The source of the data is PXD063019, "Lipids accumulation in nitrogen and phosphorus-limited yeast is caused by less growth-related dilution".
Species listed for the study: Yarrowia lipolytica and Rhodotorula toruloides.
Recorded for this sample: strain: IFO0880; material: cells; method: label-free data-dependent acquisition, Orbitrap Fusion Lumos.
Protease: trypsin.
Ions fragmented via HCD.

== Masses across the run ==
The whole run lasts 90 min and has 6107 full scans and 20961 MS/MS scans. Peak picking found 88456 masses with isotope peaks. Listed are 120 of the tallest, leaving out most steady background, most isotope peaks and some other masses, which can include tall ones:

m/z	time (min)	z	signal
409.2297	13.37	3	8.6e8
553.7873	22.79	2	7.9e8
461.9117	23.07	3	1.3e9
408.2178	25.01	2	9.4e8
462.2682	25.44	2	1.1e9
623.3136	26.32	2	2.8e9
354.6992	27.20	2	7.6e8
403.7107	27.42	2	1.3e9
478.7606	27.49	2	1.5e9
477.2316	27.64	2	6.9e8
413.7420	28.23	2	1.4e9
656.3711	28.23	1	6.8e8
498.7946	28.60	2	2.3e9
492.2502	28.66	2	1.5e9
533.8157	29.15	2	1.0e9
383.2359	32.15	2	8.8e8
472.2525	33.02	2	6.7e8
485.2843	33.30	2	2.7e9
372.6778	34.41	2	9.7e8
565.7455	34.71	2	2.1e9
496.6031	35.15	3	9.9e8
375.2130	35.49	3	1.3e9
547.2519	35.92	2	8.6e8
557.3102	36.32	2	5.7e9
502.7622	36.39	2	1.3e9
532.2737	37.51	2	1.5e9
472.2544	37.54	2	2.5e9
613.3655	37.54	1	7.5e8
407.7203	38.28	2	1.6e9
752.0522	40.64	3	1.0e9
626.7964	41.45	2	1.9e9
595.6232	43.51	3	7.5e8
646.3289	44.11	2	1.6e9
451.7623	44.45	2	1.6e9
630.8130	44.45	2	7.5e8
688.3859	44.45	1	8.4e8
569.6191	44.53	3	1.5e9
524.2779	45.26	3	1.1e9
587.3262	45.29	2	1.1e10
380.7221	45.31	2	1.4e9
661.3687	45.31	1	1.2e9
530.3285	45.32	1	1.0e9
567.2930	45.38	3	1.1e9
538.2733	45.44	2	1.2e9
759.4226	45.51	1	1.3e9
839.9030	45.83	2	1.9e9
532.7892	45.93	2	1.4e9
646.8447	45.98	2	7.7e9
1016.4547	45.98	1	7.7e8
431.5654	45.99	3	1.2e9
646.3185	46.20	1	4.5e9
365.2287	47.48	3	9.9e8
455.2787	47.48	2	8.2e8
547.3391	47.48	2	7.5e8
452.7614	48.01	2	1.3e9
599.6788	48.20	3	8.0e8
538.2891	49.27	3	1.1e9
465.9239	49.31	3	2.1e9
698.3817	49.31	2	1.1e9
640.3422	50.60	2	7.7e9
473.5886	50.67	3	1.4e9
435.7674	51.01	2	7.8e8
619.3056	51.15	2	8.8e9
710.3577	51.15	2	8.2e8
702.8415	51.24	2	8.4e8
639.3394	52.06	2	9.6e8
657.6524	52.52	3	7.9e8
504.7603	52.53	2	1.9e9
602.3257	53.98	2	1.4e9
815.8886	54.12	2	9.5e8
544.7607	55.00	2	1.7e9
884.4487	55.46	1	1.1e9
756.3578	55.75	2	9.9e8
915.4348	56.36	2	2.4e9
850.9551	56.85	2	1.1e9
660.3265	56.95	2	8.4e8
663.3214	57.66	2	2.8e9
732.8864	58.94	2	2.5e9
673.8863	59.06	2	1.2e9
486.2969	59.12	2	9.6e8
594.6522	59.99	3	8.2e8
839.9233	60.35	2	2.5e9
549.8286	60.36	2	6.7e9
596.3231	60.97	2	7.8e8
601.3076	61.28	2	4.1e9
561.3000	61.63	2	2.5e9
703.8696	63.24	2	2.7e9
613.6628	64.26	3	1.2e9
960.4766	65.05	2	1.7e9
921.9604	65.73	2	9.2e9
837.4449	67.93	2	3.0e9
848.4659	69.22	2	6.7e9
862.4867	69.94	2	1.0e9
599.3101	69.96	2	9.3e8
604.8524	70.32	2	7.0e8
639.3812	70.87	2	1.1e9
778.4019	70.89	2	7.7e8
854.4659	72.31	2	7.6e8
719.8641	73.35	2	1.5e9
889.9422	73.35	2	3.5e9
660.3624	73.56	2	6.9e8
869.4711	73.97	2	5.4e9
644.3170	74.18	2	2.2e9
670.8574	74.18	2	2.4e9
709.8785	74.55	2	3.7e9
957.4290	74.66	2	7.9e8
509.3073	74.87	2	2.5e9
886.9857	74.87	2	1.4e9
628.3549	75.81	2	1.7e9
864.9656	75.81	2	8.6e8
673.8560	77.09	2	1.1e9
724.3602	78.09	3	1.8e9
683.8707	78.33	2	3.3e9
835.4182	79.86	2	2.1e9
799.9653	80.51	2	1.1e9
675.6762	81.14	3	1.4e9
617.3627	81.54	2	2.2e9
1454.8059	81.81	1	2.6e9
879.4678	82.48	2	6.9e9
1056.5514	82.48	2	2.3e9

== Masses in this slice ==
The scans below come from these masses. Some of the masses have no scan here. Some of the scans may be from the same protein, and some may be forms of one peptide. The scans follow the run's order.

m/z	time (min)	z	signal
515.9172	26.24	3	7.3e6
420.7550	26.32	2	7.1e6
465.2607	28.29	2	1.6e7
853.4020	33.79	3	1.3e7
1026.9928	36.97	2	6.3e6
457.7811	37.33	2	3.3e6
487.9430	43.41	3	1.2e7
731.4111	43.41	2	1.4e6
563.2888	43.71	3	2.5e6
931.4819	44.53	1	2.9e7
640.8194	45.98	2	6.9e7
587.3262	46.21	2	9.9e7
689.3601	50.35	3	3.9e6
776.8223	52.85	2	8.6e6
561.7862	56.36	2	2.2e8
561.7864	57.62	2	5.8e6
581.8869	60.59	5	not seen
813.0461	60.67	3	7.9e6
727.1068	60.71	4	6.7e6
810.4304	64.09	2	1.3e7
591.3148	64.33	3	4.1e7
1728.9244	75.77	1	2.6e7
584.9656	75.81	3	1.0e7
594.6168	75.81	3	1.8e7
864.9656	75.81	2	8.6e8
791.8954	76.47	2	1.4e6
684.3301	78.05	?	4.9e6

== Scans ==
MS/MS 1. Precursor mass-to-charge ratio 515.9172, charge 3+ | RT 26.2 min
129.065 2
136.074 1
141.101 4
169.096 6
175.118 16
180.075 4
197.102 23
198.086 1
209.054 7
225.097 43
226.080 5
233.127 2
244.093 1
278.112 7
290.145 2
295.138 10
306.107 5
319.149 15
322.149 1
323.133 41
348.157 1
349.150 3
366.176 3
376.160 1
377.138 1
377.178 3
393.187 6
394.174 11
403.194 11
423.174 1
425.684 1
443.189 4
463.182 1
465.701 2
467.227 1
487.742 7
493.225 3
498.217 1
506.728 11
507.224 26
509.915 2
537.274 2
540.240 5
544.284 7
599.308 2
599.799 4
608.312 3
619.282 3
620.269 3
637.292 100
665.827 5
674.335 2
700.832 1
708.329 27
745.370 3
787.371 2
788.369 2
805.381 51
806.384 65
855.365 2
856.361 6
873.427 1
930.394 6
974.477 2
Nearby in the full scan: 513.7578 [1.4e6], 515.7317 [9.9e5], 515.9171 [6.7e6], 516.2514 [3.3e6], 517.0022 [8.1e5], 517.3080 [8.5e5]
Leading candidate: GASDQLTQAHAYQR
How sure: 90%
Other contenders: none
Source protein: t-SNARE (AAT19DRAFT_16401, A0A2T0A391)
Explained peaks: 129.07 -> b2, 136.07 -> imm Y, 175.12 -> y1, 198.09 -> b3-H2O, 487.74 -> y8²⁺, 509.92 -> p-H2O³⁺, 537.27 -> y4, 544.28 -> y9²⁺, 599.31 -> y10-H2O²⁺, 599.80 -> y10-NH3²⁺, 608.31 -> y10²⁺, 665.83 -> y11²⁺, 674.34 -> y5, 700.83 -> y12-NH3²⁺, 745.37 -> y6, 873.43 -> y7, 974.48 -> y8

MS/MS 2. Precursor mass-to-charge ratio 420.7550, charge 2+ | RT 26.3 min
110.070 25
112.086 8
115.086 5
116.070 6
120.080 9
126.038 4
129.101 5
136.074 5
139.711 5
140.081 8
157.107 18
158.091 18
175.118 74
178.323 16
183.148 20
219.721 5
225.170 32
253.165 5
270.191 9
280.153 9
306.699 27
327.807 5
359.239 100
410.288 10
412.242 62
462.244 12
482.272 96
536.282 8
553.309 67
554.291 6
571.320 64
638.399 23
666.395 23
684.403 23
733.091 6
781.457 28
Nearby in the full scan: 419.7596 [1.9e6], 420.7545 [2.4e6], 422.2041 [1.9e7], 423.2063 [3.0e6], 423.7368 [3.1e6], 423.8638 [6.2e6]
Leading candidate: RIPDAIR
How sure: 60%
Other contenders: RLPDAIR (35%)
These differ only by I and L, which have the same mass.
Source protein: BY PROTMAP: gi|472582356|gb|EMS20048.1| cell division control protein 23 [Rhodosporidium toruloides NP11] gi|647400260|emb|CDR45565.1| RHTO0S11e02036g1_1 [Rhodosporidium toruloides] (FGENESH: predicted gene_3.72, A0A0K3CB45)
Explained peaks, taking the likeliest candidate: 112.09 -> imm R-NH3, 157.11 -> y1-H2O, 158.09 -> y1-NH3, 175.12 -> y1, 253.17 -> b2-NH3, 270.19 -> b2, 359.24 -> y3, 412.24 -> p-NH3²⁺, 482.27 -> b4, 536.28 -> b5-NH3, 553.31 -> b5, 554.29 -> y5-NH3, 571.32 -> y5, 638.40 -> a6, 666.40 -> b6, 684.40 -> y6

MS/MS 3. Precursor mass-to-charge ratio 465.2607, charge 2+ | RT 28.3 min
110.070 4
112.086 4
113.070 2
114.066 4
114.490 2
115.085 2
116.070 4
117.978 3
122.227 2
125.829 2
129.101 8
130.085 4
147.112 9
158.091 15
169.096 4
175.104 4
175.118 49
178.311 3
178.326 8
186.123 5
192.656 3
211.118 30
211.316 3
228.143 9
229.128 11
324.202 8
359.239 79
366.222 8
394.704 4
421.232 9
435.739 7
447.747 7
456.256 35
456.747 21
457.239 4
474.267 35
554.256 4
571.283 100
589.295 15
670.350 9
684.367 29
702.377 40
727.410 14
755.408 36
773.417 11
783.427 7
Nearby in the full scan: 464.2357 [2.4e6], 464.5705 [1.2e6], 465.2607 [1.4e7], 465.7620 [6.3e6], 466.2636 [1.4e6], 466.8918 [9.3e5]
Leading candidate: ARLDDLAR
How sure: 99%
Other contenders: none
Source protein: BY PROTMAP: gi|472583952|gb|EMS21568.1| C6 transcription factor [Rhodosporidium toruloides NP11] gi|647400409|emb|CDR45832.1| RHTO0S11e05336g1_1 [Rhodosporidium toruloides] (FGENESH: predicted gene_3.208, A0A0K3CFC7)
Explained peaks: 112.09 -> imm R-NH3, 158.09 -> y1-NH3, 175.12 -> y1, 211.12 -> b2-NH3, 228.14 -> b2, 229.13 -> y2-NH3, 324.20 -> b3-NH3, 359.24 -> y3, 421.23 -> y7-NH3²⁺, 456.26 -> b4, 456.75 -> p-NH3²⁺, 457.24 -> y4-NH3, 474.27 -> y4, 554.26 -> b5-NH3, 571.28 -> b5, 589.30 -> y5, 684.37 -> b6, 702.38 -> y6, 727.41 -> a7, 755.41 -> b7

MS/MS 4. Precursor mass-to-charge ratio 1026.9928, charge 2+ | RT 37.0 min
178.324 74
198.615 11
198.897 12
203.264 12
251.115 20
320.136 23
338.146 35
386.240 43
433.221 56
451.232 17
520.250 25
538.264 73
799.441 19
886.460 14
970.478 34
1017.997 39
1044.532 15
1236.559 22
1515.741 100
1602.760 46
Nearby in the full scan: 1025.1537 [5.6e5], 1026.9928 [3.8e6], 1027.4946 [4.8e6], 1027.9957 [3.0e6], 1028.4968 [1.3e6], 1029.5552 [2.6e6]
Leading candidate: (ac)-AHSLSPASTDSASPTSGAPAAK
How sure: 90%
Other contenders: none
Source protein: BY PROTMAP: gi|472583952|gb|EMS21568.1| C6 transcription factor [Rhodosporidium toruloides NP11] gi|647400409|emb|CDR45832.1| RHTO0S11e05336g1_1 [Rhodosporidium toruloides] (FGENESH: predicted gene_3.208, A0A0K3CFC7)
Explained peaks: 251.12 -> b2, 320.14 -> b3-H2O, 338.15 -> b3, 386.24 -> y4, 433.22 -> b4-H2O, 451.23 -> b4, 520.25 -> b5-H2O, 538.26 -> b5, 799.44 -> y9, 886.46 -> y10, 970.48 -> y21²⁺, 1018.00 -> p-H2O²⁺, 1044.53 -> y12, 1236.56 -> b13-H2O, 1515.74 -> y17, 1602.76 -> y18

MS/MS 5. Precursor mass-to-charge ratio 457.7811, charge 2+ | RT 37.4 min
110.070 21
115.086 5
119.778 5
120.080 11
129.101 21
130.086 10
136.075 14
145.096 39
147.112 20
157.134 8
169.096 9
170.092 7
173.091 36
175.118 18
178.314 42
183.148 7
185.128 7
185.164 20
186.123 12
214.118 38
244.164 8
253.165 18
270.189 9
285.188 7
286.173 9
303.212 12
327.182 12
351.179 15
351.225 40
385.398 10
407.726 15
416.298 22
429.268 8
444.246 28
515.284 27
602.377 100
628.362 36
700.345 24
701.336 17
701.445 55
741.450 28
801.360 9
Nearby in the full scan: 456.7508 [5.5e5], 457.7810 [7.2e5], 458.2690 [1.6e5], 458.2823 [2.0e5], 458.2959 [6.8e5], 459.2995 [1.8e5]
Leading candidate: GGVVWLRK
How sure: 95%
Other contenders: none
Source protein: Vacuolar sorting protein Vps3844 C-terminal domain-containing protein (FGENESH: predicted gene_2.9, A0A0K3C5L4)
Explained peaks: 129.10 -> y1-H2O, 130.09 -> y1-NH3, 147.11 -> y1, 186.12 -> a3, 214.12 -> b3, 303.21 -> y2, 351.23 -> y5²⁺, 416.30 -> y3, 429.27 -> y7²⁺, 602.38 -> y4, 701.45 -> y5

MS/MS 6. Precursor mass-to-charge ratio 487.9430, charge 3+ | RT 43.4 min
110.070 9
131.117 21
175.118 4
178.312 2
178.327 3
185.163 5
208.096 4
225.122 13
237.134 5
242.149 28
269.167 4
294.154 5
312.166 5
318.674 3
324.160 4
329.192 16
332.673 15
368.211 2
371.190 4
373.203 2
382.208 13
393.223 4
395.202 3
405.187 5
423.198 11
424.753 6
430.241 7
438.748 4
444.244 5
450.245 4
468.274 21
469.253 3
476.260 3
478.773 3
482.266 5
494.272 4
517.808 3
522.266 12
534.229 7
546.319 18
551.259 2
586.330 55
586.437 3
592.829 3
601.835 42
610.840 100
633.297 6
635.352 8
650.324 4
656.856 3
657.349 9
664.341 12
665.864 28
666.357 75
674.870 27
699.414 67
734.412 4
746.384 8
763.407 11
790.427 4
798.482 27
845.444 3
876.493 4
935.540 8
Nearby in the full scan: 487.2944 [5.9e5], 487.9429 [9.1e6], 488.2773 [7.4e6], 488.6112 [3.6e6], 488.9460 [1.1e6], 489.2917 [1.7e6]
Leading candidate: LQEGVHVIVGTPGR
How sure: 95%
Other contenders: none
Source protein: ATP-dependent RNA helicase eIF4A (FGENESH: predicted gene_4.63, A0A0K3CGW5)
Explained peaks: 110.07 -> imm H, 175.12 -> y1, 225.12 -> b2-NH3, 237.13 -> internal VH, 242.15 -> b2, 294.15 -> internal GVH, 312.17 -> y3-NH3, 324.16 -> b6-NH3²⁺, 329.19 -> y3, 332.67 -> b6²⁺, 371.19 -> b3, 373.20 -> b7-H2O²⁺, 382.21 -> b7²⁺, 393.22 -> internal GVHV, 423.20 -> internal EGVH, 430.24 -> y4, 438.75 -> b8²⁺, 450.25 -> y13³⁺, 468.27 -> y9²⁺, 469.25 -> y5-H2O, 482.27 -> p-NH3³⁺, 517.81 -> y10²⁺, 546.32 -> y11²⁺, 586.33 -> y6, 601.84 -> y12-H2O²⁺, 610.84 -> y12²⁺, 635.35 -> b13-H2O²⁺, 664.34 -> b6, 665.86 -> y13-H2O²⁺, 666.36 -> y13-NH3²⁺, 674.87 -> y13²⁺, 699.41 -> y7, 746.38 -> b7-NH3, 763.41 -> b7, 798.48 -> y8, 876.49 -> b8, 935.54 -> y9

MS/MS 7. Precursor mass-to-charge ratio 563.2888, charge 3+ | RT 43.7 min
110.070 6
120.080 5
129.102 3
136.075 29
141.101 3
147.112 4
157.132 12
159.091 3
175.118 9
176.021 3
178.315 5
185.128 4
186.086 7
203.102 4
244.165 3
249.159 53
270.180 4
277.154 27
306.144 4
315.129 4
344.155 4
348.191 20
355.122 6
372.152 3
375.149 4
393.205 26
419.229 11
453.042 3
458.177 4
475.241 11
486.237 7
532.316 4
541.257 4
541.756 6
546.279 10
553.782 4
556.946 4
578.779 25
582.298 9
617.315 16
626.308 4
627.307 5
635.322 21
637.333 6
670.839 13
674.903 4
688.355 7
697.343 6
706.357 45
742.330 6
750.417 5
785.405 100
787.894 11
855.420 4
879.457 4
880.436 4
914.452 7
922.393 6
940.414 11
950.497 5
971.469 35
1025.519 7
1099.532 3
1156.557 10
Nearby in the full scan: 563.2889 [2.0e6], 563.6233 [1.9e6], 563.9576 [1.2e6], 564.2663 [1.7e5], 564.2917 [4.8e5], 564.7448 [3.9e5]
Leading candidate: LYAALGQGEPAAAYHR
How sure: 99%
Other contenders: none
Source protein: BY PROTMAP: gi|472582356|gb|EMS20048.1| cell division control protein 23 [Rhodosporidium toruloides NP11] gi|647400260|emb|CDR45565.1| RHTO0S11e02036g1_1 [Rhodosporidium toruloides] (FGENESH: predicted gene_3.72, A0A0K3CB45)
Explained peaks: 110.07 -> imm H, 136.08 -> imm Y, 157.13 -> internal AL-CO, 175.12 -> y1, 185.13 -> internal AL, 186.09 -> internal GQ, 249.16 -> a2, 277.15 -> b2, 306.14 -> internal YAA, 315.13 -> internal QGE, 348.19 -> b3, 372.15 -> internal GQGE, 393.21 -> y7²⁺, 419.23 -> b4, 475.24 -> y3, 486.24 -> y9²⁺, 532.32 -> b5, 541.26 -> y10-H2O²⁺, 541.76 -> y10-NH3²⁺, 546.28 -> y4, 578.78 -> y11²⁺, 617.32 -> y5, 626.31 -> y12-H2O²⁺, 635.32 -> y12²⁺, 670.84 -> y13²⁺, 688.36 -> y6, 697.34 -> y14-H2O²⁺, 706.36 -> y14²⁺, 785.41 -> y7, 787.89 -> y15²⁺, 914.45 -> y8, 971.47 -> y9, 1099.53 -> y10, 1156.56 -> y11

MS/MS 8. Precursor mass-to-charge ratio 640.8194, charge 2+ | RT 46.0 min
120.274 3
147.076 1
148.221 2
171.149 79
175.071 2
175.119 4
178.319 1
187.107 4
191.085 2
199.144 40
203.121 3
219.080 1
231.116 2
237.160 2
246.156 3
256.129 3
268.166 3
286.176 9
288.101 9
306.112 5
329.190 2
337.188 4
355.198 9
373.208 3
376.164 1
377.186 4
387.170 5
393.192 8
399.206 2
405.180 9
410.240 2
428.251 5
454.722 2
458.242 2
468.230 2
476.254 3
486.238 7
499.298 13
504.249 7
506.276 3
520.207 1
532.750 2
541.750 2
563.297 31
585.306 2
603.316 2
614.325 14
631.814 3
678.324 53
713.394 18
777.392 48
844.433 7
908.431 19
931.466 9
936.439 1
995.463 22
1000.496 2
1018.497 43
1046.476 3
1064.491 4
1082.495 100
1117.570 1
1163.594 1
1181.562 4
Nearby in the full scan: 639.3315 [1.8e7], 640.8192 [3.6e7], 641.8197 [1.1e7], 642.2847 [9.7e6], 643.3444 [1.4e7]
Leading candidate: VVSSMVDGIM(ox)AR
How sure: 99%
Other contenders: none
Source protein: ornithine carbamoyltransferase (AAT19DRAFT_13302, A0A2T0AE55)
Explained peaks: 147.08 -> internal SS-CO, 171.15 -> a2, 175.07 -> internal SS, 175.12 -> y1, 187.11 -> internal VS, 191.09 -> internal SM-CO, 199.14 -> b2, 203.12 -> internal MV-CO, 219.08 -> internal SM, 231.12 -> internal MV, 246.16 -> y2, 268.17 -> b3-H2O, 286.18 -> b3, 288.10 -> internal SSM-H2O, 306.11 -> internal SSM, 355.20 -> b4-H2O, 373.21 -> b4, 376.16 -> y3-NH3, 393.19 -> y3, 405.18 -> internal VSSM, 454.72 -> y8²⁺, 476.25 -> a5, 486.24 -> b5-H2O, 499.30 -> y5-CH4SO, 504.25 -> b5, 506.28 -> y4, 532.75 -> y10-H2O²⁺, 541.75 -> y10²⁺, 563.30 -> y5, 585.31 -> b6-H2O, 603.32 -> b6, 614.33 -> y6-CH4SO, 631.81 -> p-H2O²⁺, 678.32 -> y6, 713.39 -> y7-CH4SO, 777.39 -> y7, 844.43 -> y8-CH4SO, 908.43 -> y8, 931.47 -> y9-CH4SO, 995.46 -> y9, 1018.50 -> y10-CH4SO, 1064.49 -> y10-H2O, 1082.50 -> y10, 1117.57 -> y11-CH4SO, 1181.56 -> y11

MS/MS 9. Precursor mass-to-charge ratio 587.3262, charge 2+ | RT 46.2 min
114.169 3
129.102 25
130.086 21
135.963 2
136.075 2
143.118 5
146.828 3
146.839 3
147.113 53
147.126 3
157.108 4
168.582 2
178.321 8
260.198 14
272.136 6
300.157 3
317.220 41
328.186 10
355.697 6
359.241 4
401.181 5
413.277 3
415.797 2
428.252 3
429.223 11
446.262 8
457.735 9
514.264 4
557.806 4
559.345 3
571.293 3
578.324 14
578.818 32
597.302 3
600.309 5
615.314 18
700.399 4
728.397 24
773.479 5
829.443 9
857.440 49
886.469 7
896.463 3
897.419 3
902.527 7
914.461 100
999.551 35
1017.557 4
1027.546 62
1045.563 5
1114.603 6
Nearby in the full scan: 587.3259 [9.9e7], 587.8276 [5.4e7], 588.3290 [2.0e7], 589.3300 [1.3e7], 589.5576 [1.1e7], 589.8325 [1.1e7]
Leading candidate: RDELTLEGIK
How sure: 95%
Other contenders: none
Source protein: ATP-dependent RNA helicase eIF4A (FGENESH: predicted gene_4.63, A0A0K3CGW5)
Explained peaks: 129.10 -> y1-H2O, 130.09 -> y1-NH3, 147.11 -> y1, 260.20 -> y2, 272.14 -> b2, 300.16 -> internal LEG, 317.22 -> y3, 355.70 -> b6-H2O²⁺, 401.18 -> b3, 428.25 -> y4-H2O, 429.22 -> b7²⁺, 446.26 -> y4, 457.74 -> b8²⁺, 514.26 -> b4, 559.35 -> y5, 578.32 -> p-H2O²⁺, 578.82 -> p-NH3²⁺, 597.30 -> b5-H2O, 615.31 -> b5, 700.40 -> a6, 728.40 -> b6, 773.48 -> y7, 829.44 -> a7, 857.44 -> b7, 886.47 -> a8, 902.53 -> y8, 914.46 -> b8, 999.55 -> a9, 1017.56 -> y9, 1027.55 -> b9

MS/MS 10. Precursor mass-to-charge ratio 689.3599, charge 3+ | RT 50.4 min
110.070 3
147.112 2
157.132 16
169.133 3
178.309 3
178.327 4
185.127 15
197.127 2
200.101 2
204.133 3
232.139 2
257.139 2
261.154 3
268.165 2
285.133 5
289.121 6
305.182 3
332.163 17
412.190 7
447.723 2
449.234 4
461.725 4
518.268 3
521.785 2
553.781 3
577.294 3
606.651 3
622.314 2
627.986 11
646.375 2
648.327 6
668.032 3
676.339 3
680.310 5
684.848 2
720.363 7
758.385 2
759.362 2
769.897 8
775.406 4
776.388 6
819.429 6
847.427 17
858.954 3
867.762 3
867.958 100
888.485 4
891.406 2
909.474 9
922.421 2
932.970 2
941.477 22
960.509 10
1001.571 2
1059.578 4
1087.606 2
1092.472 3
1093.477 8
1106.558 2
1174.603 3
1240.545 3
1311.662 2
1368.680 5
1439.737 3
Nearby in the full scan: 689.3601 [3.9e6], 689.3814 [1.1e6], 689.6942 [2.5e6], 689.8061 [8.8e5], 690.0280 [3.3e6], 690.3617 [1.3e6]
Leading candidate: AIM(ox)PVVAGHDVIAQAQSGTGK
How sure: 99%
Other contenders: none
Source protein: ATP-dependent RNA helicase eIF4A (FGENESH: predicted gene_4.63, A0A0K3CGW5)
Explained peaks: 110.07 -> imm H, 147.11 -> y1, 157.13 -> a2, 169.13 -> internal PV-CO, 185.13 -> b2, 197.13 -> internal PV, 200.10 -> internal AQ, 204.13 -> y2, 268.17 -> b3-CH4SO, 305.18 -> y3, 332.16 -> b3, 449.23 -> y5, 521.79 -> y11-NH3²⁺, 553.78 -> b11²⁺, 577.29 -> y6, 627.99 -> y19³⁺, 648.33 -> y7, 676.34 -> y14-NH3²⁺, 684.85 -> y14²⁺, 720.36 -> y15²⁺, 758.39 -> y8-H2O, 759.36 -> y8-NH3, 769.90 -> y16²⁺, 776.39 -> y8, 819.43 -> y17²⁺, 847.43 -> y9, 858.95 -> y18-H2O²⁺, 867.96 -> y18²⁺, 909.47 -> y19-CH4SO²⁺, 932.97 -> y19-NH3²⁺, 941.48 -> y19²⁺, 960.51 -> y10, 1059.58 -> y11, 1106.56 -> b11, 1174.60 -> y12, 1311.66 -> y13, 1368.68 -> y14, 1439.74 -> y15

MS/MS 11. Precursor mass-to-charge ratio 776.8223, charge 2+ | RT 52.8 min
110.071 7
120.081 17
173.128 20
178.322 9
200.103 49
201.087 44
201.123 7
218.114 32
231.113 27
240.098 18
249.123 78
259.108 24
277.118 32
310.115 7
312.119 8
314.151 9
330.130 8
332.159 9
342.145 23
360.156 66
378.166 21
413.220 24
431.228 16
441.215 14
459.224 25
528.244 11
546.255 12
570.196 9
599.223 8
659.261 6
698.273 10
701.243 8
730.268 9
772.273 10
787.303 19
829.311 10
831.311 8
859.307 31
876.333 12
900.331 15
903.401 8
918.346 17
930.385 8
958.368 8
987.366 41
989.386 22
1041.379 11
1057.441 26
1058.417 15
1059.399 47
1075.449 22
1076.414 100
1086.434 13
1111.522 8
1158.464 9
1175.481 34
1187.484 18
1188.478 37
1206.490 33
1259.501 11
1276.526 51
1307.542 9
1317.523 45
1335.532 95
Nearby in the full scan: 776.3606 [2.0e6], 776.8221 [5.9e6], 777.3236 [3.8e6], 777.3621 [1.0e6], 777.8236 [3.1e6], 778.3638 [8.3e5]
Leading candidate: EFTVSAMHGDMEQA
How sure: 99%
Other contenders: none
Source protein: ATP-dependent RNA helicase eIF4A (FGENESH: predicted gene_4.63, A0A0K3CGW5)
Explained peaks: 110.07 -> imm H, 120.08 -> imm F, 173.13 -> internal TV-CO, 200.10 -> y2-H2O, 201.09 -> y2-NH3, 201.12 -> internal TV, 218.11 -> y2, 249.12 -> a2, 259.11 -> b2-H2O, 277.12 -> b2, 310.12 -> internal HGD, 330.13 -> y3-NH3, 360.16 -> b3-H2O, 378.17 -> b3, 459.22 -> b4-H2O, 546.26 -> b5-H2O, 659.26 -> b12-H2O²⁺, 787.30 -> y7, 900.33 -> y8-H2O, 903.40 -> b8, 918.35 -> y8, 989.39 -> y9, 1057.44 -> b10-H2O, 1075.45 -> b10, 1076.41 -> y10, 1158.46 -> y11-NH3, 1175.48 -> y11, 1188.48 -> b11-H2O, 1206.49 -> b11, 1259.50 -> y12-NH3, 1276.53 -> y12, 1307.54 -> a12, 1317.52 -> b12-H2O, 1335.53 -> b12

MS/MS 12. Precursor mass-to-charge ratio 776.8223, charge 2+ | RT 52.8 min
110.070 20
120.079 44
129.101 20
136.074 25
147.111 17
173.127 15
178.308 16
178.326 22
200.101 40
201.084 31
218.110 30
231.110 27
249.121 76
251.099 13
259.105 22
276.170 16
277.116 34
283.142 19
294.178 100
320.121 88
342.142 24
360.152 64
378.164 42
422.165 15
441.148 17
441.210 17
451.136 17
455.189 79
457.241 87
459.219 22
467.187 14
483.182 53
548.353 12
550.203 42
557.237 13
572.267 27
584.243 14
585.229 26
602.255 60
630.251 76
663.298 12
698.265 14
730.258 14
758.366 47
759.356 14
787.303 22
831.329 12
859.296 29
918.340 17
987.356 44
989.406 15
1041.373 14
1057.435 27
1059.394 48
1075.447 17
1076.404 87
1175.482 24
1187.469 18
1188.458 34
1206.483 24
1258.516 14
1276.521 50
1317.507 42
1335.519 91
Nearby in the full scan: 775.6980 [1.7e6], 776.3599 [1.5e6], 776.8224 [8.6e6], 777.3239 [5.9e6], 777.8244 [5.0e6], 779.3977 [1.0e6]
Same precursor as scan 11 and at about the same time. Recurring here: that scan's b11, b12, y2, y7, y8, y10, y11 and y12.
Leading candidate: EFTVSAMHGDMEQA
How sure: 99%
Other contenders: none
Source protein: ATP-dependent RNA helicase eIF4A (FGENESH: predicted gene_4.63, A0A0K3CGW5)
Explained peaks: 110.07 -> imm H, 120.08 -> imm F, 200.10 -> y2-H2O, 201.08 -> y2-NH3, 218.11 -> y2, 249.12 -> a2, 259.11 -> b2-H2O, 277.12 -> b2, 360.15 -> b3-H2O, 378.16 -> b3, 459.22 -> b4-H2O, 630.25 -> y12-NH3²⁺, 787.30 -> y7, 918.34 -> y8, 1057.44 -> b10-H2O, 1059.39 -> y10-NH3, 1075.45 -> b10, 1076.40 -> y10, 1175.48 -> y11, 1188.46 -> b11-H2O, 1206.48 -> b11, 1258.52 -> y12-H2O, 1276.52 -> y12, 1317.51 -> b12-H2O, 1335.52 -> b12

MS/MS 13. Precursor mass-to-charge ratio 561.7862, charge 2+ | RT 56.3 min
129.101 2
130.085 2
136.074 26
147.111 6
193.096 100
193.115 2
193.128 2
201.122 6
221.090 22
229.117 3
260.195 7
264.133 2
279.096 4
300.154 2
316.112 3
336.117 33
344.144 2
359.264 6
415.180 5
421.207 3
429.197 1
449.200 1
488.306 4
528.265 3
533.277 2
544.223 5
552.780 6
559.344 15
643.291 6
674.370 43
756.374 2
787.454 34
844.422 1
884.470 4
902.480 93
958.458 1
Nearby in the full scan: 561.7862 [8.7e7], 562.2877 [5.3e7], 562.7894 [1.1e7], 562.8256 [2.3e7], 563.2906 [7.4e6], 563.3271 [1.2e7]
Leading candidate: GYDLDAEVLK
How sure: 99%
Other contenders: none
Source protein: ornithine carbamoyltransferase (AAT19DRAFT_13302, A0A2T0AE55)
Explained peaks: 129.10 -> y1-H2O, 130.09 -> y1-NH3, 136.07 -> imm Y, 147.11 -> y1, 193.10 -> a2, 201.12 -> internal DL-CO, 221.09 -> b2, 229.12 -> internal DL, 260.20 -> y2, 279.10 -> internal YD, 300.15 -> internal LDA, 316.11 -> internal DAE, 336.12 -> b3, 344.14 -> internal DLD, 359.26 -> y3, 415.18 -> internal DLDA, 421.21 -> a4, 429.20 -> internal LDAE, 449.20 -> b4, 488.31 -> y4, 533.28 -> y9²⁺, 552.78 -> p-H2O²⁺, 559.34 -> y5, 674.37 -> y6, 787.45 -> y7, 884.47 -> y8-H2O, 902.48 -> y8

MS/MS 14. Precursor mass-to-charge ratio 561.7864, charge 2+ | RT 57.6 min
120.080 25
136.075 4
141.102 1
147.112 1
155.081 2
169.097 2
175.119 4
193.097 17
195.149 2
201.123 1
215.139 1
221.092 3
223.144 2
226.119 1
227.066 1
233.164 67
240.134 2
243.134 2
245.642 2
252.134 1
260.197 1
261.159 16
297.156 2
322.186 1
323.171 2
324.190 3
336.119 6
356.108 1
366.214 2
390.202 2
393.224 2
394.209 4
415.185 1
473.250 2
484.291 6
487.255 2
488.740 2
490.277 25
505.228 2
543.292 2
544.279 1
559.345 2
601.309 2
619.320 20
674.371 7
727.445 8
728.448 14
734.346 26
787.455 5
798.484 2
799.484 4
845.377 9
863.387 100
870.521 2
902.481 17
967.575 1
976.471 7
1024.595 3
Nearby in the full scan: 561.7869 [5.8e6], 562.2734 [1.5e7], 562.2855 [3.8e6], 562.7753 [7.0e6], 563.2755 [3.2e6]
The same precursor as scan 13. Shared peaks include scan 13's b2, b3, y1, y2, y5, y6, y7 and y8.
Leading candidate: GYDLDAEVLK
How sure: 99%
Other contenders: none
Source protein: ornithine carbamoyltransferase (AAT19DRAFT_13302, A0A2T0AE55)
Explained peaks: 136.08 -> imm Y, 147.11 -> y1, 193.10 -> a2, 221.09 -> b2, 260.20 -> y2, 336.12 -> b3, 415.19 -> internal DLDA, 559.35 -> y5, 674.37 -> y6, 787.46 -> y7, 902.48 -> y8

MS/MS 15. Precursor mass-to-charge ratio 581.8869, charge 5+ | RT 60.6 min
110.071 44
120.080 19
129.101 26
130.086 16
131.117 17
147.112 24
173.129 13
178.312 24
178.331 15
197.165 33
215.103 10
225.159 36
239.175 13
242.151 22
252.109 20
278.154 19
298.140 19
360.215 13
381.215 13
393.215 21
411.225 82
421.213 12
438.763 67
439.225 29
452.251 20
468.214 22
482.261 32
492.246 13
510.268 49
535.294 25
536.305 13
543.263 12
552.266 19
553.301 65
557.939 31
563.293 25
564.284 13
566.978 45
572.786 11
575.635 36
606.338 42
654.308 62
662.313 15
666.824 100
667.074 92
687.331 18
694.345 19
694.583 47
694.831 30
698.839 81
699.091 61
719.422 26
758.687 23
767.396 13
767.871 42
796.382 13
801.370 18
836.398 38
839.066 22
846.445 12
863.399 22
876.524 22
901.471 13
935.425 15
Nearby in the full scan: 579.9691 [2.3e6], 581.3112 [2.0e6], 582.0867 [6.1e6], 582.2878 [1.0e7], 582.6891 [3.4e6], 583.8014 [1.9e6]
Leading candidate: LQAREFTVSAMHGDMEQAQREVIMK
How sure: 90%
Other contenders: none
Source protein: ATP-dependent RNA helicase eIF4A (FGENESH: predicted gene_4.63, A0A0K3CGW5)
Explained peaks: 110.07 -> imm H, 120.08 -> imm F, 129.10 -> y1-H2O, 130.09 -> y1-NH3, 147.11 -> y1, 242.15 -> b2, 278.15 -> y2, 411.23 -> y10³⁺, 557.94 -> y14³⁺, 654.31 -> y17³⁺, 687.33 -> y18³⁺, 767.87 -> y13²⁺, 836.40 -> y14²⁺, 839.07 -> b22³⁺, 846.45 -> b7

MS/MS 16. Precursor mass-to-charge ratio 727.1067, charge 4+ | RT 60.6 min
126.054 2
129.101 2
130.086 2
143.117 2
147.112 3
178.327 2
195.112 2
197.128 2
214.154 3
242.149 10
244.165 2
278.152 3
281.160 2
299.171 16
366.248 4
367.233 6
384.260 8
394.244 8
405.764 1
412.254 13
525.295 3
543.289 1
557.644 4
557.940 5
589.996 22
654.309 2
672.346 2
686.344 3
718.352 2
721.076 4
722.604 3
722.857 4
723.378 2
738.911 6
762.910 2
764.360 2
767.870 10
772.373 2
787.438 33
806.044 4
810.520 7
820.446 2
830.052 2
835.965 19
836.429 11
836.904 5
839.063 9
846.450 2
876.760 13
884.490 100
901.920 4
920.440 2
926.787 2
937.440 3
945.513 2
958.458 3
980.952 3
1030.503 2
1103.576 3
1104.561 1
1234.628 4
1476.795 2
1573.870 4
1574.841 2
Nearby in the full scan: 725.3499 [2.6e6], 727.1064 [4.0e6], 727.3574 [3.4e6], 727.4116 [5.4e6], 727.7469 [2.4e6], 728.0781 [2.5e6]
The same neutral mass as scan 15, in a different charge state and at about the same time. Recurring here: scan 15's b2, b7, b22³⁺, y1, y2, y13²⁺, y14³⁺ and y17³⁺.
Leading candidate: LQAREFTVSAMHGDMEQAQREVIMK
How sure: 99%
Other contenders: none
Source protein: ATP-dependent RNA helicase eIF4A (FGENESH: predicted gene_4.63, A0A0K3CGW5)
Explained peaks: 129.10 -> y1-H2O, 130.09 -> y1-NH3, 147.11 -> y1, 214.15 -> a2, 242.15 -> b2, 278.15 -> y2, 543.29 -> b10-H2O²⁺, 557.94 -> y14³⁺, 654.31 -> y17³⁺, 686.34 -> b12²⁺, 722.60 -> p-H2O⁴⁺, 722.86 -> p-NH3⁴⁺, 767.87 -> y13²⁺, 772.37 -> b14²⁺, 806.04 -> b21³⁺, 839.06 -> b22³⁺, 846.45 -> b7, 876.76 -> b23³⁺, 901.92 -> y15²⁺, 920.44 -> b24³⁺, 937.44 -> y16²⁺, 945.51 -> b8, 980.95 -> y17²⁺, 1030.50 -> y18²⁺, 1103.58 -> b10, 1234.63 -> b11
Further peaks fit a co-eluting peptide: QLGIPPPPPSQAADVRPTLPK, 3+, precursor 727.08. Ions: 244.17 -> y2, 299.17 -> b3, 412.25 -> b4, 810.52 -> y7, 1573.87 -> y15

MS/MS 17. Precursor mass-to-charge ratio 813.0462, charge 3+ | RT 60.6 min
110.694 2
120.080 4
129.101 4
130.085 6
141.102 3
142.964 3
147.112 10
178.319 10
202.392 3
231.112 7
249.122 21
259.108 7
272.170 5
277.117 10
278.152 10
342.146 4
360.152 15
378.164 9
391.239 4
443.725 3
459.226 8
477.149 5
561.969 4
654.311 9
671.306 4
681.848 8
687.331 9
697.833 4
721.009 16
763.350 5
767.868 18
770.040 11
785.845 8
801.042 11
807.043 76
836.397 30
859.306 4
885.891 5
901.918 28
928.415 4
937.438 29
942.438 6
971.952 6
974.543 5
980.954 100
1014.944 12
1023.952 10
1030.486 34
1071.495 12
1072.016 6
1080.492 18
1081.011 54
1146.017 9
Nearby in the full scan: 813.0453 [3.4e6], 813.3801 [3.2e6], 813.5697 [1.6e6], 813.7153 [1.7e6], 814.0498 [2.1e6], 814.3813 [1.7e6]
Compared with scan 16, this peptide measures about 468.28 Da lighter. Recurring here: scan 16's y1, y2, y13²⁺, y15²⁺, y16²⁺, y17²⁺ and y18²⁺. Moved by the same mass: that scan's b7 to 378.16 (b3 here).
Leading candidate: EFTVSAMHGDMEQAQREVIMK
How sure: 99%
Other contenders: none
Source protein: ATP-dependent RNA helicase eIF4A (FGENESH: predicted gene_4.63, A0A0K3CGW5)
Explained peaks: 120.08 -> imm F, 129.10 -> y1-H2O, 130.09 -> y1-NH3, 147.11 -> y1, 249.12 -> a2, 259.11 -> b2-H2O, 277.12 -> b2, 278.15 -> y2, 360.15 -> b3-H2O, 378.16 -> b3, 391.24 -> y3, 459.23 -> b4-H2O, 681.85 -> y11²⁺, 687.33 -> y18³⁺, 721.01 -> y19³⁺, 767.87 -> y13²⁺, 807.04 -> p-H2O³⁺, 836.40 -> y14²⁺, 901.92 -> y15²⁺, 937.44 -> y16²⁺, 971.95 -> y17-H2O²⁺, 974.54 -> y8, 980.95 -> y17²⁺, 1014.94 -> b18-H2O²⁺, 1023.95 -> b18²⁺, 1030.49 -> y18²⁺, 1071.50 -> b19-H2O²⁺, 1080.49 -> b19²⁺, 1081.01 -> y19²⁺, 1146.02 -> b20²⁺

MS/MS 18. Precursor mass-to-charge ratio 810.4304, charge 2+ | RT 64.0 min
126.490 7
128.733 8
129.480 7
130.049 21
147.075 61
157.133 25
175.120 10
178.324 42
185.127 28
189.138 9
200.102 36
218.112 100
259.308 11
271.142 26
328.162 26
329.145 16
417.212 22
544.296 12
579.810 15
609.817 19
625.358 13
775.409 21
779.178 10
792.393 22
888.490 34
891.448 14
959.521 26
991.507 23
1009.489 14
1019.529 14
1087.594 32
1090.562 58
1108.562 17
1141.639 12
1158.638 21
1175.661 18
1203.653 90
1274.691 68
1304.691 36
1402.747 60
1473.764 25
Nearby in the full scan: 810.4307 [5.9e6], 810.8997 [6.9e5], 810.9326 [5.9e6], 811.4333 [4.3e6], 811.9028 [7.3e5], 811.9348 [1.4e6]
Leading candidate: AIMPVVAGHDVIAQAQ
How sure: 99%
Other contenders: none
Source protein: ATP-dependent RNA helicase eIF4A (FGENESH: predicted gene_4.63, A0A0K3CGW5)
Explained peaks: 130.05 -> y1-NH3, 147.08 -> y1, 157.13 -> a2, 185.13 -> b2, 200.10 -> y2-H2O, 218.11 -> y2, 328.16 -> y3-H2O, 329.15 -> y3-NH3, 417.21 -> y4, 991.51 -> b10, 1009.49 -> y10, 1090.56 -> b11, 1108.56 -> y11, 1175.66 -> a12, 1203.65 -> b12, 1274.69 -> b13, 1304.69 -> y13, 1402.75 -> b14, 1473.76 -> b15

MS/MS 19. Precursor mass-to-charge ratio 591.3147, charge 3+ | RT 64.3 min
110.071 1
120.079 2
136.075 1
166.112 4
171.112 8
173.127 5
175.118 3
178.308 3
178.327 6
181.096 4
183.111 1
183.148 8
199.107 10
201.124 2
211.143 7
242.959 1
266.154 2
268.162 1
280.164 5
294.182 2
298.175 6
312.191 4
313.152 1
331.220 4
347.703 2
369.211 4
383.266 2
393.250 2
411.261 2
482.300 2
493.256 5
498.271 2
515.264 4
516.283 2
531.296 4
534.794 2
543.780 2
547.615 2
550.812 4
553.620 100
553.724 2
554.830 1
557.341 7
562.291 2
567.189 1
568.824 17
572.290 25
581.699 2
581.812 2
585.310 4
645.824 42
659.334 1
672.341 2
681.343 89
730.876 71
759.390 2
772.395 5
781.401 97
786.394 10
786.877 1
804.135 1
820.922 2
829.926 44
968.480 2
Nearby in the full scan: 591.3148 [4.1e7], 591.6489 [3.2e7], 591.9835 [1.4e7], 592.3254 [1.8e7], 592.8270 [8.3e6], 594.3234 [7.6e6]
Leading candidate: IPTVAFGTPLEDAERR
How sure: 99%
Other contenders: none
Source protein: tRNA nucleotidyltransferase (AAT19DRAFT_8546, A0A2T0AHJ2)
Explained peaks: 120.08 -> imm F, 166.11 -> y2²⁺, 171.11 -> internal VA, 173.13 -> internal TV-CO, 175.12 -> y1, 181.10 -> internal PT-H2O, 183.11 -> internal TV-H2O, 183.15 -> a2, 199.11 -> internal PT, 201.12 -> internal TV, 211.14 -> b2, 266.15 -> y4²⁺, 280.16 -> internal PTV-H2O, 294.18 -> b3-H2O, 298.18 -> internal PTV, 312.19 -> b3, 331.22 -> y2, 369.21 -> internal PTVA, 383.27 -> a4, 393.25 -> b4-H2O, 411.26 -> b4, 482.30 -> b5, 493.26 -> y8²⁺, 516.28 -> internal PTVAF, 531.30 -> y4, 543.78 -> y9²⁺, 553.62 -> y15³⁺, 572.29 -> y10²⁺, 585.31 -> p-H2O³⁺, 645.82 -> y11²⁺, 672.34 -> y12-H2O²⁺, 681.34 -> y12²⁺, 730.88 -> y13²⁺, 772.40 -> y14-H2O²⁺, 781.40 -> y14²⁺, 820.92 -> y15-H2O²⁺, 829.93 -> y15²⁺, 968.48 -> y8-NH3

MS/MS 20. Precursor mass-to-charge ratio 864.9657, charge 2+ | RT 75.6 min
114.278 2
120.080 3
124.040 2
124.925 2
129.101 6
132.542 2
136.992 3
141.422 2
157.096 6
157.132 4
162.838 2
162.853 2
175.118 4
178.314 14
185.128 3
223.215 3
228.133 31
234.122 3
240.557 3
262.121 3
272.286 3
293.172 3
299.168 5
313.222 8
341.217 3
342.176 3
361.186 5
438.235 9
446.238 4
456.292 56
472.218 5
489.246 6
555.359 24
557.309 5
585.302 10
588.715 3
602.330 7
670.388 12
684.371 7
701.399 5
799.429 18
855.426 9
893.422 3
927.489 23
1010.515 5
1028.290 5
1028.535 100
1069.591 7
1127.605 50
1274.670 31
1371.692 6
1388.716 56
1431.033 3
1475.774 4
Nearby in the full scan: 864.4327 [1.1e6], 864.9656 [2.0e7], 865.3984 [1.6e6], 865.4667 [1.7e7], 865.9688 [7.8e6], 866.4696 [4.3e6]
Leading candidate: GVAINFVTQEDVPALR
How sure: 99%
Other contenders: none
Source protein: ATP-dependent RNA helicase eIF4A (FGENESH: predicted gene_4.63, A0A0K3CGW5)
Explained peaks: 120.08 -> imm F, 129.10 -> a2, 157.10 -> b2, 157.13 -> internal AI-CO, 175.12 -> y1, 185.13 -> internal AI, 228.13 -> b3, 299.17 -> internal AIN, 313.22 -> a4, 341.22 -> b4, 361.19 -> internal NFV, 438.24 -> b5-NH3, 446.24 -> internal AINF, 456.29 -> y4, 555.36 -> y5, 585.30 -> b6-NH3, 602.33 -> b6, 670.39 -> y6, 684.37 -> b7-NH3, 701.40 -> b7, 799.43 -> y7, 927.49 -> y8, 1010.52 -> y9-H2O, 1028.54 -> y9, 1127.61 -> y10, 1274.67 -> y11, 1371.69 -> y12-NH3, 1388.72 -> y12

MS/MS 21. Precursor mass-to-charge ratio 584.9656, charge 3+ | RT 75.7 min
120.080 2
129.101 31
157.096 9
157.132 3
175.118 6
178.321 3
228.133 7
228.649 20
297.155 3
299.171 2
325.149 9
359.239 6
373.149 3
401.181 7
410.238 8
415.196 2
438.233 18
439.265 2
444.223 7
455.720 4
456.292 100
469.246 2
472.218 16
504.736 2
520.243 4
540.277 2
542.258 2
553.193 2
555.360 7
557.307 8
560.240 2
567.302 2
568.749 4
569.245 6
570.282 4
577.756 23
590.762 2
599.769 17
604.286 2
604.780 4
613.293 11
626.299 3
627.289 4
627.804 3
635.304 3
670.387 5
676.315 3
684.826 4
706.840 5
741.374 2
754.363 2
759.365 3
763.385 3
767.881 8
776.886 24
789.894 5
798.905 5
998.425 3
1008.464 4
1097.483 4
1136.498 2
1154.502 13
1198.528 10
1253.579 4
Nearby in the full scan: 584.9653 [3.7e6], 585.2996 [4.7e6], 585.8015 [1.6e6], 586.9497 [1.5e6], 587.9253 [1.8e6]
Against scan 20, this peptide measures about 23.96 Da heavier. The peaks in common include scan 20's b2, b3, y1, y4, y5 and y6.
Leading candidate: GVAINFVTQEDVPALR with an aluminium ion in place of three protons (+23.958 Da); the site is not settled
How sure: 90%
Other contenders: none
Source protein: ATP-dependent RNA helicase eIF4A (FGENESH: predicted gene_4.63, A0A0K3CGW5)
Explained peaks: 120.08 -> imm F, 129.10 -> a2, 157.10 -> b2, 175.12 -> y1, 228.13 -> b3, 228.65 -> y4²⁺, 299.17 -> internal AIN, 359.24 -> y3, 438.23 -> b5-NH3, 439.27 -> y4-NH3, 456.29 -> y4, 555.36 -> y5, 670.39 -> y6, 706.84 -> y12²⁺, 763.39 -> y13²⁺, 789.89 -> y14-H2O²⁺, 798.91 -> y14²⁺, 1198.53 -> b11

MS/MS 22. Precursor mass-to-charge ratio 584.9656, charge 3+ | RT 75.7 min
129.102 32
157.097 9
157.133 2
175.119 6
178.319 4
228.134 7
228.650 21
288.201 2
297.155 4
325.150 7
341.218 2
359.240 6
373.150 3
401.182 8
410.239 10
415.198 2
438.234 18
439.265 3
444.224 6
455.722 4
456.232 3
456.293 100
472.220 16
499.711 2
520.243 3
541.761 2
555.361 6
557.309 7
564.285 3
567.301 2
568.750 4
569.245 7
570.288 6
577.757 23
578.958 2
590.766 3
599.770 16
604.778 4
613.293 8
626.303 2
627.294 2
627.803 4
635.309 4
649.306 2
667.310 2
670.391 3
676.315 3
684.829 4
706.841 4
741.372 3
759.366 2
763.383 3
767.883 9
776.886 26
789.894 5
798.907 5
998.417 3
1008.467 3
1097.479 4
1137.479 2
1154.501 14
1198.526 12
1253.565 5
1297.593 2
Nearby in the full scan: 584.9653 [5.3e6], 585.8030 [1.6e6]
The same precursor as scan 21 and at about the same time. Recurring here: scan 21's y3, y4, y4²⁺, y5, y6, y12²⁺, y13²⁺ and y14²⁺.
Leading candidate: GVAINFVTQEDVPALR + an aluminium ion in place of three protons (+23.958 Da) (site open)
How sure: 90%
Other contenders: none
Source protein: ATP-dependent RNA helicase eIF4A (FGENESH: predicted gene_4.63, A0A0K3CGW5)
Explained peaks: 129.10 -> a2, 157.10 -> b2, 175.12 -> y1, 228.13 -> b3, 228.65 -> y4²⁺, 288.20 -> y2, 341.22 -> b4, 359.24 -> y3, 438.23 -> b5-NH3, 439.27 -> y4-NH3, 456.29 -> y4, 555.36 -> y5, 578.96 -> p-H2O³⁺, 670.39 -> y6, 706.84 -> y12²⁺, 763.38 -> y13²⁺, 789.89 -> y14-H2O²⁺, 798.91 -> y14²⁺, 1198.53 -> b11, 1297.59 -> b12

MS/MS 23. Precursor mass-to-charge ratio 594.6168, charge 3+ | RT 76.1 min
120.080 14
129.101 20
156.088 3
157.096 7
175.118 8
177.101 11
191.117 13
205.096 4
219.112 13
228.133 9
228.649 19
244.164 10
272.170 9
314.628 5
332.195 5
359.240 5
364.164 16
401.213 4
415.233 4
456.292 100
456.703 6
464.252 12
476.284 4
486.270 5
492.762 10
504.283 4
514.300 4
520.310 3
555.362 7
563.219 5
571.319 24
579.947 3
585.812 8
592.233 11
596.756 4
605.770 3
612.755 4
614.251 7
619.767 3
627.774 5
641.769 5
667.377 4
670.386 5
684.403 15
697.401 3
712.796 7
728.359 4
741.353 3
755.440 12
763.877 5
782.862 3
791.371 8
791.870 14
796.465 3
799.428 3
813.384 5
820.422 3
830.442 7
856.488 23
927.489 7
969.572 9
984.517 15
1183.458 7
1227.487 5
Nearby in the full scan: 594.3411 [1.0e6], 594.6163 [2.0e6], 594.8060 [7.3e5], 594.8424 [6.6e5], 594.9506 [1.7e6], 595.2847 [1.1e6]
Leading candidate: unknown

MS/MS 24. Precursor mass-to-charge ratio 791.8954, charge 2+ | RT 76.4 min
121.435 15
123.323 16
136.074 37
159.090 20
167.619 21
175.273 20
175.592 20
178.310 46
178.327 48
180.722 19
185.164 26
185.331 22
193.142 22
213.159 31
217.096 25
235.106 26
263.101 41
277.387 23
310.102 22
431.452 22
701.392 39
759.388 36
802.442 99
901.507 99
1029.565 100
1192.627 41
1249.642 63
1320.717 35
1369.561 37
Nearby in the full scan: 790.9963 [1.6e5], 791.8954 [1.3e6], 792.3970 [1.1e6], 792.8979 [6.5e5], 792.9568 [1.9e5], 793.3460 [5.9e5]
Leading candidate: DFAGYQVTNDLLAR
How sure: 99%
Other contenders: none
Source protein: ornithine carbamoyltransferase (AAT19DRAFT_13302, A0A2T0AE55)
Explained peaks: 136.07 -> imm Y, 235.11 -> a2, 263.10 -> b2, 701.39 -> y6, 802.44 -> y7, 901.51 -> y8, 1029.57 -> y9, 1192.63 -> y10, 1249.64 -> y11

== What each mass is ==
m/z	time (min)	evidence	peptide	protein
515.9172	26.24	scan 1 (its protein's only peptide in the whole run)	GASDQLTQAHAYQR	t-SNARE (A0A2T0A391) (rests on one peptide)
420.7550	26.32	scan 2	RIPDAIR (I or L uncertain)	BY PROTMAP: gi|472582356|gb|EMS20048.1| cell division control protein 23 [Rhodosporidium toruloides NP11] gi|647400260|emb|CDR45565.1| RHTO0S11e02036g1_1 [Rhodosporidium toruloides] (A0A0K3CB45)
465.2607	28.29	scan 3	ARLDDLAR	BY PROTMAP: gi|472583952|gb|EMS21568.1| C6 transcription factor [Rhodosporidium toruloides NP11] gi|647400409|emb|CDR45832.1| RHTO0S11e05336g1_1 [Rhodosporidium toruloides] (A0A0K3CFC7)
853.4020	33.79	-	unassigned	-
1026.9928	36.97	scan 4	(ac)-AHSLSPASTDSASPTSGAPAAK	BY PROTMAP: gi|472583952|gb|EMS21568.1| C6 transcription factor [Rhodosporidium toruloides NP11] gi|647400409|emb|CDR45832.1| RHTO0S11e05336g1_1 [Rhodosporidium toruloides] (A0A0K3CFC7)
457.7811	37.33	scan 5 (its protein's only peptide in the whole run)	GGVVWLRK	Vacuolar sorting protein Vps3844 C-terminal domain-containing protein (A0A0K3C5L4) (rests on one peptide)
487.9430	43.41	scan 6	LQEGVHVIVGTPGR	ATP-dependent RNA helicase eIF4A (A0A0K3CGW5)
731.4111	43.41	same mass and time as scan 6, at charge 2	LQEGVHVIVGTPGR	ATP-dependent RNA helicase eIF4A (A0A0K3CGW5)
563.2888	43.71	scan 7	LYAALGQGEPAAAYHR	BY PROTMAP: gi|472582356|gb|EMS20048.1| cell division control protein 23 [Rhodosporidium toruloides NP11] gi|647400260|emb|CDR45565.1| RHTO0S11e02036g1_1 [Rhodosporidium toruloides] (A0A0K3CB45)
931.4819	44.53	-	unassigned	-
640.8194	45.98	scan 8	VVSSMVDGIM(ox)AR	ornithine carbamoyltransferase (A0A2T0AE55)
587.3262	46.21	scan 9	RDELTLEGIK	ATP-dependent RNA helicase eIF4A (A0A0K3CGW5)
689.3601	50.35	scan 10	AIM(ox)PVVAGHDVIAQAQSGTGK	ATP-dependent RNA helicase eIF4A (A0A0K3CGW5)
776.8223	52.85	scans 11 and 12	EFTVSAMHGDMEQA	ATP-dependent RNA helicase eIF4A (A0A0K3CGW5)
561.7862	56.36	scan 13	GYDLDAEVLK	ornithine carbamoyltransferase (A0A2T0AE55)
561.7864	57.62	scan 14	GYDLDAEVLK	ornithine carbamoyltransferase (A0A2T0AE55)
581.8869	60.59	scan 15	LQAREFTVSAMHGDMEQAQREVIMK	ATP-dependent RNA helicase eIF4A (A0A0K3CGW5)
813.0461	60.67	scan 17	EFTVSAMHGDMEQAQREVIMK	ATP-dependent RNA helicase eIF4A (A0A0K3CGW5)
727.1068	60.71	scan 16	LQAREFTVSAMHGDMEQAQREVIMK	ATP-dependent RNA helicase eIF4A (A0A0K3CGW5)
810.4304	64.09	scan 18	AIMPVVAGHDVIAQAQ	ATP-dependent RNA helicase eIF4A (A0A0K3CGW5)
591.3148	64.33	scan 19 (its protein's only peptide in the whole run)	IPTVAFGTPLEDAERR	tRNA nucleotidyltransferase (A0A2T0AHJ2) (rests on one peptide)
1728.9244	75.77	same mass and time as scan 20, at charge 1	GVAINFVTQEDVPALR	ATP-dependent RNA helicase eIF4A (A0A0K3CGW5)
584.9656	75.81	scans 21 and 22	GVAINFVTQEDVPALR plus an aluminium ion in place of three protons (+23.958 Da), site not determined	ATP-dependent RNA helicase eIF4A (A0A0K3CGW5)
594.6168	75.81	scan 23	unassigned	-
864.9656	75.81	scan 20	GVAINFVTQEDVPALR	ATP-dependent RNA helicase eIF4A (A0A0K3CGW5)
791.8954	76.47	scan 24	DFAGYQVTNDLLAR	ornithine carbamoyltransferase (A0A2T0AE55)
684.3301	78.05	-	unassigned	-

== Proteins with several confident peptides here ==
- Scans 2 and 7: 2 peptides of BY PROTMAP: gi|472582356|gb|EMS20048.1| cell division control protein 23 [Rhodosporidium toruloides NP11] gi|647400260|emb|CDR45565.1| RHTO0S11e02036g1_1 [Rhodosporidium toruloides] (FGENESH: predicted gene_3.72, A0A0K3CB45). These scans cover residues 577-583 and 607-622 of its 705 residues.
- Scans 3 and 4: 2 peptides of BY PROTMAP: gi|472583952|gb|EMS21568.1| C6 transcription factor [Rhodosporidium toruloides NP11] gi|647400409|emb|CDR45832.1| RHTO0S11e05336g1_1 [Rhodosporidium toruloides] (FGENESH: predicted gene_3.208, A0A0K3CFC7). These scans cover residues 2-23 and 566-573 of its 663 residues.
- Scans 6, 9, 10, 11, 12, 15, 16, 17, 18, 20, 21 and 22: 8 peptides of ATP-dependent RNA helicase eIF4A (FGENESH: predicted gene_4.63, A0A0K3CGW5). These scans cover residues 73-93, 158-171, 248-257, 302-326 and 380-395 of its 416 residues.
- Scans 8, 13, 14 and 24: 3 peptides of ornithine carbamoyltransferase (AAT19DRAFT_13302, A0A2T0AE55). These scans cover residues 155-166, 254-263 and 314-327 of its 383 residues.